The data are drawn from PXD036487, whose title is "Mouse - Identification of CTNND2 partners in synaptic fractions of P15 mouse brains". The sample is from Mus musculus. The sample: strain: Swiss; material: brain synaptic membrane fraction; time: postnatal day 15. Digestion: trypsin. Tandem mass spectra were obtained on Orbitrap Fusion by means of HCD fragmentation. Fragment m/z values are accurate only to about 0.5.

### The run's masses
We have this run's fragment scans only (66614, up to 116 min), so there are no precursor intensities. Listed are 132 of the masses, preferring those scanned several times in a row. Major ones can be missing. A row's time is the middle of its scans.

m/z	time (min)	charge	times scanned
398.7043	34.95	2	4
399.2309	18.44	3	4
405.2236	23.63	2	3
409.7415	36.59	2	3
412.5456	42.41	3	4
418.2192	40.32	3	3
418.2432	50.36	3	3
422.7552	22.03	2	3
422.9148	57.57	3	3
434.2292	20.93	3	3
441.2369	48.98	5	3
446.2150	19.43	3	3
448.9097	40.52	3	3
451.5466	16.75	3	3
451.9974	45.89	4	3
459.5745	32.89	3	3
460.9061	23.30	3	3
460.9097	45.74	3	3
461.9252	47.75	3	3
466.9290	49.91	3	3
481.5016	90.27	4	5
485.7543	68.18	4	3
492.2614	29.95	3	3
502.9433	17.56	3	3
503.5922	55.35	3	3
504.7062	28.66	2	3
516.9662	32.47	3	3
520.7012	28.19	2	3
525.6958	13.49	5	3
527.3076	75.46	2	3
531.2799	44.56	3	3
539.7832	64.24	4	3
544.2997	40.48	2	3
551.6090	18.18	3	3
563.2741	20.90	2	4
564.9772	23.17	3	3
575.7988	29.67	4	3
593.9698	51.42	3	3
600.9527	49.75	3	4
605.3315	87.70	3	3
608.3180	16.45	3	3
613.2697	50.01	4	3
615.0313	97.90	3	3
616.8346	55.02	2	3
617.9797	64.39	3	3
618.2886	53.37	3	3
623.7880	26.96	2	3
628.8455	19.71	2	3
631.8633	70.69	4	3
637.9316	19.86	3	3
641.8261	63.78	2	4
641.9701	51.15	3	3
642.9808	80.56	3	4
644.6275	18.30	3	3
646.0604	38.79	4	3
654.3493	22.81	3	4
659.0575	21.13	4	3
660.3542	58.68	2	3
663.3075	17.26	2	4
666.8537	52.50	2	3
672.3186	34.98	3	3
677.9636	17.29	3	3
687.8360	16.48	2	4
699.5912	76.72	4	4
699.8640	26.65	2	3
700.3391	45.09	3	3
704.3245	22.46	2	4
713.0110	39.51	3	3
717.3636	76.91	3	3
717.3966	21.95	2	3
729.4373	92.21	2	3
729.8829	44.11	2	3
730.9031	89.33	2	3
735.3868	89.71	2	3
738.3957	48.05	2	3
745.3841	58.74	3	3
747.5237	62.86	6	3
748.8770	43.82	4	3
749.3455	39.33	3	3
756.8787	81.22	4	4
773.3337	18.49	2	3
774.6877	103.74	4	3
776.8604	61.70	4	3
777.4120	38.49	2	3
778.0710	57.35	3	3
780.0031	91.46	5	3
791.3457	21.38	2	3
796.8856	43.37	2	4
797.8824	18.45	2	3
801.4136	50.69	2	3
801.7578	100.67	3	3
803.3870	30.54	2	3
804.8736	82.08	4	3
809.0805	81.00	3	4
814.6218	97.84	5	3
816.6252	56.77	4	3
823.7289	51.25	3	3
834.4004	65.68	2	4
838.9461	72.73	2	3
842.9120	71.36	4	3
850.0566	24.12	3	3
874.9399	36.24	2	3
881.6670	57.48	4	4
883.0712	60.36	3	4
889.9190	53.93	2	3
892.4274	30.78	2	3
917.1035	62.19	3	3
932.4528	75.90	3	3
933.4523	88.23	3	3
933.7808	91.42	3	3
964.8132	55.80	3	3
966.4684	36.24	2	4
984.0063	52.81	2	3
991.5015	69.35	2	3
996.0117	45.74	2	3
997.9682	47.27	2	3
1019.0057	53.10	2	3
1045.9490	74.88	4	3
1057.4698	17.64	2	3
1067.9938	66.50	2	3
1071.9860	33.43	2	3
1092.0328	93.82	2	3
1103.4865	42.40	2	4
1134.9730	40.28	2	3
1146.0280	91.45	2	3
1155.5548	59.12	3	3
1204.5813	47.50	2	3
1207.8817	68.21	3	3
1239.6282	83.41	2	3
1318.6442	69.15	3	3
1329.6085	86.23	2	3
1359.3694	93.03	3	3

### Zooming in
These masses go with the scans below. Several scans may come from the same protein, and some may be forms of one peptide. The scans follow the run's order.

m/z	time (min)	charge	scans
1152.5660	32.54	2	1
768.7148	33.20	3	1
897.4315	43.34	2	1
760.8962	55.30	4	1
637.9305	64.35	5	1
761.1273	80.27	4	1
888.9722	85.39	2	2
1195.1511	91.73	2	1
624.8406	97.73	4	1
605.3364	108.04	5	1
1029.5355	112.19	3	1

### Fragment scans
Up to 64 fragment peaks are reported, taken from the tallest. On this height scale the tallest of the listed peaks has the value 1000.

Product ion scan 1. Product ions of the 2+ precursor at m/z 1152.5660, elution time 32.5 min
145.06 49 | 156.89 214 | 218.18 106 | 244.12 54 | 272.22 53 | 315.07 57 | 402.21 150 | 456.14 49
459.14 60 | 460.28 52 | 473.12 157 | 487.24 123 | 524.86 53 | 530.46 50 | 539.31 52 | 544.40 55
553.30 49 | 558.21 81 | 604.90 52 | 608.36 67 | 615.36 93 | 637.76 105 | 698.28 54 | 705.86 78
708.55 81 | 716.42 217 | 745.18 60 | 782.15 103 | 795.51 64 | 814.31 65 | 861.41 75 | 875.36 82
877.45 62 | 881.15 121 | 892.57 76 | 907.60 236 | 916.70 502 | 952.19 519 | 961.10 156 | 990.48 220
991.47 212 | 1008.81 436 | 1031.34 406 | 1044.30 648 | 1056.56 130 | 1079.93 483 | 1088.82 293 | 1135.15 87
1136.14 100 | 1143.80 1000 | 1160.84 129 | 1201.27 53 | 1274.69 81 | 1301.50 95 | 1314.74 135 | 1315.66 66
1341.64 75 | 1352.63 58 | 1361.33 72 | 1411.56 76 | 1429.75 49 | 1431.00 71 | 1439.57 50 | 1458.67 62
Candidate peptides: {"KDSGVASTEDSSSSHITAAALAAK": "confident, 99%"}
Source protein: Gephyrin (Gphn, Q8BUV3)
Explained peaks:
y2	218.18
b2	244.12
y3-NH3	272.22
y4	402.21
a5	459.14
y5	473.12
b5	487.24
y6	544.40
b6	558.21
y7	615.36
y8	716.42
b9	875.36
b18++	881.15
b19++	916.70
b20++	952.19
b10	990.48
b21++	1008.81
y22++	1031.34
b22++	1044.30
b23++ or y23-H2O++	1079.93
y23++	1088.82
parent-H2O++	1143.80
y14	1314.74
y14 isotope	1315.66
y15	1429.75
b15-NH3	1458.67

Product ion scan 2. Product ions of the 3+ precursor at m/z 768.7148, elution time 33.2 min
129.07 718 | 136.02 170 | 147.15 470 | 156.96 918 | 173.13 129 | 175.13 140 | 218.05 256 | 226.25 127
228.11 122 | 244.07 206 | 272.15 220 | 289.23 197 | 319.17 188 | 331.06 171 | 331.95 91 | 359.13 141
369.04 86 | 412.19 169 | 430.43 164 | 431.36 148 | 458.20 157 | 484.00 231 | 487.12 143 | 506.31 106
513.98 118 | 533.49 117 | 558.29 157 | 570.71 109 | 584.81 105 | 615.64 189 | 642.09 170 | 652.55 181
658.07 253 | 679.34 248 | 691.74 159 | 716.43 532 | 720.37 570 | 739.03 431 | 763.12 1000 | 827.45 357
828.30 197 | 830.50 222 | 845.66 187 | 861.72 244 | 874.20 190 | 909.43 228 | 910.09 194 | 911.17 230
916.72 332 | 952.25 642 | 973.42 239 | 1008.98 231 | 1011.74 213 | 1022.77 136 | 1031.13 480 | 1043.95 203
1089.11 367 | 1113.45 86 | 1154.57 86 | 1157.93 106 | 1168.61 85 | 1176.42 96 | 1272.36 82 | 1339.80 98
The same neutral mass as scan 1, at another charge. Shared peaks include scan 1's b6, b19++, b20++, b21++, b22++, y2, y8 and y22++.
Candidate peptides: {"KDSGVASTEDSSSSHITAAALAAK": "confident, 99%"}
Source protein: Gephyrin (Gphn, Q8BUV3)
Explained peaks:
y1-H2O	129.07
y1	147.15
y2	218.05
b2	244.07
y3-NH3	272.15
y3	289.23
b3	331.06
y10++	484.00
b5	487.12
b6	558.29
y12++	570.71
y14++	658.07
y8	716.43
parent-H2O+++	763.12
y17++	830.50
b17++	845.66
y18++	874.20
y19++	909.43
b19++	916.72
b20++	952.25
b10-NH3	973.42
b21++	1008.98
y22++	1031.13
b22++	1043.95

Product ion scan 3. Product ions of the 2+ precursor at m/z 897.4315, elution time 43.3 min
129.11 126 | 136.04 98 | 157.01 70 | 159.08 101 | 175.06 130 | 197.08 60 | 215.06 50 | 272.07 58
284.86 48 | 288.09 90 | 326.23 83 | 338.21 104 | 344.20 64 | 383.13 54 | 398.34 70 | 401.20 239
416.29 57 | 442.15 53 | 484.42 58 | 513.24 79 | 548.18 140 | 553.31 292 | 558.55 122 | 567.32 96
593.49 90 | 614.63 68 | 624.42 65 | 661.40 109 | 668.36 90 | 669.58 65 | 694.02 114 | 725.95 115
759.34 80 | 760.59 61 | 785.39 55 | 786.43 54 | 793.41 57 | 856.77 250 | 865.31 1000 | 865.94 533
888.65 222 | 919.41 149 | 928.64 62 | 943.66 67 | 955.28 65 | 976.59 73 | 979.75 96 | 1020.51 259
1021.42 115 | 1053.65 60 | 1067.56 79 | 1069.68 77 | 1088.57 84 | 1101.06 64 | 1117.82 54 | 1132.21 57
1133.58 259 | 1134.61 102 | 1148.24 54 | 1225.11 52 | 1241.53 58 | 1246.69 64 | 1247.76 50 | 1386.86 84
Candidate peptides: {"(ac)-ATEGM(ox)ILTNHDHQIR": "confident, 99%"}
Source protein: Gephyrin (Gphn, Q8BUV3)
Explained peaks:
y1-H2O	157.01
y1	175.06
b2-H2O	197.08
b2	215.06
y2	288.09
b3-H2O	326.23
b3	344.20
b4-H2O	383.13
y3-H2O	398.34
b4	401.20
y3	416.29
b5	548.18
y4	553.31
y9++	567.32
b6	661.40
y5	668.36
y12++	725.95
parent-H2O++	888.65
y7	919.41
y8	1020.51
y8 isotope	1021.42
y9	1133.58
y9 isotope	1134.61
b11	1241.53
y10	1246.69
y10 isotope	1247.76

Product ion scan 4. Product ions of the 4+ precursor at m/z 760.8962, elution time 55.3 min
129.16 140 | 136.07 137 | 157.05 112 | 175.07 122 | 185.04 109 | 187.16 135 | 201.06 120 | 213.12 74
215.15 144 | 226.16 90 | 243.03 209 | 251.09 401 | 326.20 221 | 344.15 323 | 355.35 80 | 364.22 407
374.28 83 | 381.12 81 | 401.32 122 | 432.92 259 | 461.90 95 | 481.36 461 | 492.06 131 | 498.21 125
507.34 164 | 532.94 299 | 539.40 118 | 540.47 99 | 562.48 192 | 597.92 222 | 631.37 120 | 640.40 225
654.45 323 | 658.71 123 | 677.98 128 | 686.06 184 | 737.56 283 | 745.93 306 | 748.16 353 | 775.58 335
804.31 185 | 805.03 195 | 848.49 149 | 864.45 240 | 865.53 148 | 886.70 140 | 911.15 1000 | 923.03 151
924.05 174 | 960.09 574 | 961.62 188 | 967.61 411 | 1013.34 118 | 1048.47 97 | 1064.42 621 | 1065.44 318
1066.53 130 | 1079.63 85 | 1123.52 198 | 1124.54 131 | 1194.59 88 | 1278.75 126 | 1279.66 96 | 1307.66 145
Candidate peptides: {"VKEVHDELEDLPSPPPPLSPPPTTSPHK": "fairly confident, 90%"}
Source protein: Gephyrin (Gphn, Q8BUV3)
Explained peaks:
y1-H2O	129.16
y3-NH3	364.22
y3	381.12
y8++	432.92
y9++	481.36
b10++	597.92
b11++	654.45
y15++	775.58
y8	864.45
y8 isotope	865.53
y18++	924.05
y9	961.62
y10	1048.47
b9	1079.63
b10	1194.59
b11	1307.66

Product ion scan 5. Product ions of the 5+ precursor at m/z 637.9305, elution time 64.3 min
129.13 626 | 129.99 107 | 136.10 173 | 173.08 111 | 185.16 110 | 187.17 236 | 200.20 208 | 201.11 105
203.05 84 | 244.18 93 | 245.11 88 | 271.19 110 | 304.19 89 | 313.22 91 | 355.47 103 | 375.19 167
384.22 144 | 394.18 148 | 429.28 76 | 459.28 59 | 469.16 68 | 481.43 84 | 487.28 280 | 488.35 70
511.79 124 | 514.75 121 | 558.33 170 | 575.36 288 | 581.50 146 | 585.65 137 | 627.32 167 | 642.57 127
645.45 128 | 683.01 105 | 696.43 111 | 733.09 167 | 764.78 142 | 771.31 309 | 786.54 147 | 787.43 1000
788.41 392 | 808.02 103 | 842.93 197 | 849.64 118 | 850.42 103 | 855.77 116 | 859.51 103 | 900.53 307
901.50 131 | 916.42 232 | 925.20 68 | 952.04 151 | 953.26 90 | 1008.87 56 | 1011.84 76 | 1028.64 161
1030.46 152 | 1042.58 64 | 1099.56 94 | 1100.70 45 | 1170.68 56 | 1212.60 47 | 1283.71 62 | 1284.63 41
Compared with scan 2, the neutral mass is about 881.49 Da heavier. Recurring here: that scan's b5, b6, b19++, b20++ and b21++. Moved by the same mass, divided by the ion's charge: scan 2's y1 to 1028.64 (y9 here), y2 to 1099.56 (y10 here), y3 to 1170.68 (y11 here), y12++ to 1011.84 (y20++ here).
Candidate peptides: {"KDSGVASTEDSSSSHITAAALAAKIPDSIISR": "confident, 99%"}
Source protein: Gephyrin (Gphn, Q8BUV3)
Explained peaks:
b3-H2O	313.22
y3	375.19
a5	459.28
b5-H2O	469.16
b5	487.28
y4	488.35
b6	558.33
y5	575.36
b7-H2O	627.32
y12++	642.57
b7	645.45
y22+++	733.09
y23+++	771.31
y7	787.43
y7 isotope	788.41
y8	900.53
y8 isotope	901.50
b19++	916.42
b20++	952.04
b21++	1008.87
y20++	1011.84
y9	1028.64
y10	1099.56
y10 isotope	1100.70
y11	1170.68
y12	1283.71
y12 isotope	1284.63

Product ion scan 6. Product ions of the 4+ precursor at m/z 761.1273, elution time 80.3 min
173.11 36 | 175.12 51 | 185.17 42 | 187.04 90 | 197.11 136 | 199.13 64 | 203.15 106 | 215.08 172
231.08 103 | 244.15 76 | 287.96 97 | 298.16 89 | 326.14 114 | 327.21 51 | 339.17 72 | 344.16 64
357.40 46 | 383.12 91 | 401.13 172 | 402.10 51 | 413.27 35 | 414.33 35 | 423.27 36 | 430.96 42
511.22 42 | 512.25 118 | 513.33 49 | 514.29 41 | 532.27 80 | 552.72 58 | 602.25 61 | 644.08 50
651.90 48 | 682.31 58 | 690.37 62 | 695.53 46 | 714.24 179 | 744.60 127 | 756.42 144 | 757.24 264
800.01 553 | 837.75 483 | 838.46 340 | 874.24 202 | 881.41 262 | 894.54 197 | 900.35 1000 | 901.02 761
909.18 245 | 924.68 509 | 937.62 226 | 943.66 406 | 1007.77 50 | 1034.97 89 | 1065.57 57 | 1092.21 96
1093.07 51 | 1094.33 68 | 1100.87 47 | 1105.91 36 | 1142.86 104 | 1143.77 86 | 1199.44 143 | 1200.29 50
Against scan 3, the neutral mass is about 1247.63 Da heavier. Shared peaks include scan 3's b2, b3, b4 and y1.
Candidate peptides: {"(ac)-ATEGMILTNHDHQIRVGVLTVSDSCFR": "confident, 99%"}
Source protein: Gephyrin (Gphn, Q8BUV3)
Explained peaks:
y1	175.12
a2	187.04
b2-H2O	197.11
b2	215.08
b3-H2O	326.14
b3	344.16
b4-H2O	383.12
b4	401.13
b4 isotope	402.10
y4	512.25
y4 isotope	513.33
b5	532.27
y6	714.24
y21+++	800.01
y22+++	837.75
y23+++	881.41
y24+++	900.35
y16++	909.18
y18++	1034.97
y19++	1092.21
y20++	1142.86
y21++ or b22-H2O++	1199.44

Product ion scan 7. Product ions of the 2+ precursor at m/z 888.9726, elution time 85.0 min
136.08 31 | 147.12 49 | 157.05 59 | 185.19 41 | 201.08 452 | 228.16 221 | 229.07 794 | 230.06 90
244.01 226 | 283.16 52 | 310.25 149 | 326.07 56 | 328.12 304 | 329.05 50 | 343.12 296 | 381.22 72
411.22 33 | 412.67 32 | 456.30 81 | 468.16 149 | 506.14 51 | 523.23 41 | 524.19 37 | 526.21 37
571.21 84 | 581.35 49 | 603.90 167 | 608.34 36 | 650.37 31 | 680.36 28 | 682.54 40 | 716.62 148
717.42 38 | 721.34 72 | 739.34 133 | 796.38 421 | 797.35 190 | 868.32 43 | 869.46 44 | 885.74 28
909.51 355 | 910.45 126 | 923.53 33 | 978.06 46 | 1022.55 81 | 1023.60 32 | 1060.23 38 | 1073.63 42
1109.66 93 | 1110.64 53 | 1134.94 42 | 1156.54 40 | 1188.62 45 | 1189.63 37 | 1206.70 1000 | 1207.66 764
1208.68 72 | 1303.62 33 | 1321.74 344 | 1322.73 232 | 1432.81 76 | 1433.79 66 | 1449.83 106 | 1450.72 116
Candidate peptides: {"DLVQDPSLLGGTISAYK": "confident, 99%"}
Source protein: Gephyrin (Gphn, Q8BUV3)
Explained peaks:
immonium Y	136.08
y1	147.12
a2	201.08
b2	229.07
y2 or b3-H2O	310.25
b3	328.12
y3	381.22
b4	456.30
y4	468.16
b5	571.21
y5	581.35
y12++	603.90
b6-H2O	650.37
y14-H2O++	716.62
y7-H2O	721.34
y7	739.34
y8	796.38
y8 isotope	797.35
b8	868.32
y9	909.51
y9 isotope	910.45
y10	1022.55
y10 isotope	1023.60
y11	1109.66
y11 isotope	1110.64
y12-H2O	1188.62
y12	1206.70
y12 isotope	1207.66
y13-H2O	1303.62
y13	1321.74
y13 isotope	1322.73
y14 or b15-H2O	1449.83
b15-NH3	1450.72

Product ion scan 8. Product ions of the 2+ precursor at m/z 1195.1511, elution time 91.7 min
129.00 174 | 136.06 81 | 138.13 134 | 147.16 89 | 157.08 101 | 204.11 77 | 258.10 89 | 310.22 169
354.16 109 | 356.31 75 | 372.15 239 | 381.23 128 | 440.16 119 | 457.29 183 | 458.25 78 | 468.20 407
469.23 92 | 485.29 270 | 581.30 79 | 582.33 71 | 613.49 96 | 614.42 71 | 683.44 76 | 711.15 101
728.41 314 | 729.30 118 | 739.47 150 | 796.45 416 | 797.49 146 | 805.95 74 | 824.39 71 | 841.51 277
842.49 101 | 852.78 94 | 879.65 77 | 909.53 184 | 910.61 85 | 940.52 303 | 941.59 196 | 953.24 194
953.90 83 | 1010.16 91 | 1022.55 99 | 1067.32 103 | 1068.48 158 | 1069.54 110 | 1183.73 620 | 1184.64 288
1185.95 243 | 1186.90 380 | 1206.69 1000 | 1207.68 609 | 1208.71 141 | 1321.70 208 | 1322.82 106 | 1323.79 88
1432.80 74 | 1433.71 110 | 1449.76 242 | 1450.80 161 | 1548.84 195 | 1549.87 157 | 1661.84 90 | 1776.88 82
Against scan 7, the neutral mass is about 612.36 Da heavier. Recurring here: scan 7's y4, y5, y7, y8, y9, y10, y12 and y13. Moved by the same mass: scan 7's b2 to 841.51 (b8 here), b3 to 940.52 (b9 here), b4 to 1068.48 (b10 here), b5 to 1183.73 (b11 here).
Candidate peptides: {"SGINLKDLVQDPSLLGGTISAYK": "confident, 99%"}
Source protein: Gephyrin (Gphn, Q8BUV3)
Explained peaks:
immonium Y	136.06
y1	147.16
b3	258.10
y2	310.22
b4-H2O	354.16
b4	372.15
y3	381.23
a5	457.29
y4	468.20
y4 isotope	469.23
b5	485.29
y5	581.30
b6	613.49
b7	728.41
b7 isotope	729.30
y7	739.47
y8	796.45
y8 isotope	797.49
b8-NH3	824.39
b8	841.51
b8 isotope	842.49
y9	909.53
y9 isotope	910.61
b9	940.52
b9 isotope	941.59
y18++	953.24
y10	1022.55
b10	1068.48
b10 isotope	1069.54
b11	1183.73
b11 isotope	1184.64
y12	1206.69
y12 isotope	1207.68
y13	1321.70
y13 isotope	1322.82
y14-NH3	1432.80
y14	1449.76
y14 isotope	1450.80
y15	1548.84
y15 isotope	1549.87
y16	1661.84
y17	1776.88

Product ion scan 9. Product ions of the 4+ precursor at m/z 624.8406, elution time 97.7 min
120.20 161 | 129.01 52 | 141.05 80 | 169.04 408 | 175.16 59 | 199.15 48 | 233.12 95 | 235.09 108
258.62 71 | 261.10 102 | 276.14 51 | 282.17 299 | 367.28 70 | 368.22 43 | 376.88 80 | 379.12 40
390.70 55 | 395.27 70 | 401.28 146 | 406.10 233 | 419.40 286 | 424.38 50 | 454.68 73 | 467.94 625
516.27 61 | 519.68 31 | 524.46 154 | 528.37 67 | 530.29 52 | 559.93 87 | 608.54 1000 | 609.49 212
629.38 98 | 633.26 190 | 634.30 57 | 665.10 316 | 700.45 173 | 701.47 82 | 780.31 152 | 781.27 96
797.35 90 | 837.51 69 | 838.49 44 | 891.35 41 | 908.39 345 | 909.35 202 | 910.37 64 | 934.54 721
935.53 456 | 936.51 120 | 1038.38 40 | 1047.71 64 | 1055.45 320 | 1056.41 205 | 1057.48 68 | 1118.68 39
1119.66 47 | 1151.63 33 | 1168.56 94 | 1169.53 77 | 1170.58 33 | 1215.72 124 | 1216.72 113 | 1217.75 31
Candidate peptides: {"KGSQECFQFILPALPHAIDLLR": "confident, 99%"}
Source protein: Gephyrin (Gphn, Q8BUV3)
Explained peaks:
immonium F	120.20
b2-NH3	169.04
y1	175.16
y4++	258.62
b7++	390.70
y3	401.28
y11+++	406.10
y7++	419.40
b8++	454.68
y8++	467.94
y4	516.27
y9++ or y14-H2O+++	524.46
b9++	528.37
b5	530.29
y10++	559.93
y11++	608.54
y5	629.38
b6	633.26
b6 isotope	634.30
y12++	665.10
y6	700.45
y6 isotope	701.47
b7	780.31
b7 isotope	781.27
y7	837.51
y7 isotope	838.49
b8-NH3	891.35
b8	908.39
b8 isotope	909.35
y8	934.54
y8 isotope	935.53
b9-NH3	1038.38
y9	1047.71
b9	1055.45
b9 isotope	1056.41
y10	1118.68
b10	1168.56
b10 isotope	1169.53
y11	1215.72
y11 isotope	1216.72

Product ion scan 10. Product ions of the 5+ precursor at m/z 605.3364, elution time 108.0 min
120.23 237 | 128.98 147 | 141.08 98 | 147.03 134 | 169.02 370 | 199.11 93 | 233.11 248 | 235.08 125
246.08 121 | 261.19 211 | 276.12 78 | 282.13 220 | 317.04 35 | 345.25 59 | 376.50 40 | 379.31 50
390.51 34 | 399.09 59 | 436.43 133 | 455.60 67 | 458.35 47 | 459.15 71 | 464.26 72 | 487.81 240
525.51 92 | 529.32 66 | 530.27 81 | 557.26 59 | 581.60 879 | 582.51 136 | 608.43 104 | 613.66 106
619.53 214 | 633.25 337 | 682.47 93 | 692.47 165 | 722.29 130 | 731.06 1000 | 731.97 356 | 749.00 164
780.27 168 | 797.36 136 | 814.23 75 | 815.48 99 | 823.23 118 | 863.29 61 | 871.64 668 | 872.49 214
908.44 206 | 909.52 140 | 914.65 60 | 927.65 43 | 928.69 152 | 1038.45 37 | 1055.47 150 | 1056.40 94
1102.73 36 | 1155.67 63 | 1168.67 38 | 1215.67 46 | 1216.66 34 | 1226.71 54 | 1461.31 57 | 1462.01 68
Relative to scan 9, this peptide measures about 526.31 Da heavier. Shared peaks include scan 9's b5, b6, b7, b8, b9 and b10. Shifted by that mass, divided by the ion's charge: scan 9's y3 to 927.65 (y8 here), y5 to 1155.67 (y10 here), y6 to 1226.71 (y11 here), y7++ to 682.47 (y12++ here), y8++ to 731.06 (y13++ here).
Candidate peptides: {"KGSQECFQFILPALPHAIDLLRDAIVK": "confident, 99%"}
Source protein: Gephyrin (Gphn, Q8BUV3)
Explained peaks:
immonium F	120.23
y1	147.03
b2-NH3	169.02
y2	246.08
b6++	317.04
y8++	464.26
y13+++	487.81
y14+++	525.51
b5	530.27
y16+++	581.60
b6	633.25
y12++	682.47
y13++	731.06
b7	780.27
y7-NH3 or y21+++	797.36
y15++	823.23
y16++	871.64
b8	908.44
b8 isotope	909.52
y8	927.65
b9-NH3	1038.45
b9	1055.47
b9 isotope	1056.40
y10	1155.67
b10	1168.67
y11	1226.71

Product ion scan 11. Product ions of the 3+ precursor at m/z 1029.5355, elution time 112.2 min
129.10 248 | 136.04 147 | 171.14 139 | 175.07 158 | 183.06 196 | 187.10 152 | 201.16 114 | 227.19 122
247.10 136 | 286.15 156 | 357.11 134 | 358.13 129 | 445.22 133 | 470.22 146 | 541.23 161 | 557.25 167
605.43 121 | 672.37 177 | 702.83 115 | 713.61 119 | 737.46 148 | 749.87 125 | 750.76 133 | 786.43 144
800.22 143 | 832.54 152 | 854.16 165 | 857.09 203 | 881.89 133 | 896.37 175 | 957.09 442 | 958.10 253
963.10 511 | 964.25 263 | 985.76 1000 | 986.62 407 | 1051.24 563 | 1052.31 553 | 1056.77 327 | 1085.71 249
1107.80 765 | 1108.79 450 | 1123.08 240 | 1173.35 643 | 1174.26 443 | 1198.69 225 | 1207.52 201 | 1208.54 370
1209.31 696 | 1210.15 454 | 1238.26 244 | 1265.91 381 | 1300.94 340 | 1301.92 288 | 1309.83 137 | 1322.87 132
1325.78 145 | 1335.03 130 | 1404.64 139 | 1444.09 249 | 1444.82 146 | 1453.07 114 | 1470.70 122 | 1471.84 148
Candidate peptides: {"EAPGMALAMLMGSLNVTPLGMLSRPVCGIR as its M+1 isotope": "fairly confident, 90%"}
Source protein: Gephyrin (Gphn, Q8BUV3)
Explained peaks:
y1	175.07
b2	201.16
b6	557.25
a8	713.61
y14++	750.76
y15++	800.22
y16++	857.09
y18++	957.09
y19++ or b10	985.76
y20++	1051.24
y21++	1107.80
y22++	1173.35
y23++	1208.54
y25++	1300.94

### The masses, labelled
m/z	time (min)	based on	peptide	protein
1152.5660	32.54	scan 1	KDSGVASTEDSSSSHITAAALAAK	Gphn
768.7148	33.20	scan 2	KDSGVASTEDSSSSHITAAALAAK	Gphn
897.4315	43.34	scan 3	(ac)-ATEGM(ox)ILTNHDHQIR	Gphn
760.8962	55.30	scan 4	VKEVHDELEDLPSPPPPLSPPPTTSPHK	Gphn
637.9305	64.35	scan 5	KDSGVASTEDSSSSHITAAALAAKIPDSIISR	Gphn
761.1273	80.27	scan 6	(ac)-ATEGMILTNHDHQIRVGVLTVSDSCFR	Gphn
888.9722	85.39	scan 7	DLVQDPSLLGGTISAYK	Gphn
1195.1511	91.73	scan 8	SGINLKDLVQDPSLLGGTISAYK	Gphn
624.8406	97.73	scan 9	KGSQECFQFILPALPHAIDLLR	Gphn
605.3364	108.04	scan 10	KGSQECFQFILPALPHAIDLLRDAIVK	Gphn
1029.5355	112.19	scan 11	EAPGMALAMLMGSLNVTPLGMLSRPVCGIR as its M+1 isotope	Gphn

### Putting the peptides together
- Scans 1, 2, 3, 4, 5, 6, 7, 8, 9, 10 and 11: 10 peptides of Gephyrin (Gphn, Q8BUV3). These scans cover residues 2-28, 35-57, 107-136, 149-203 and 220-251 of its 769 residues.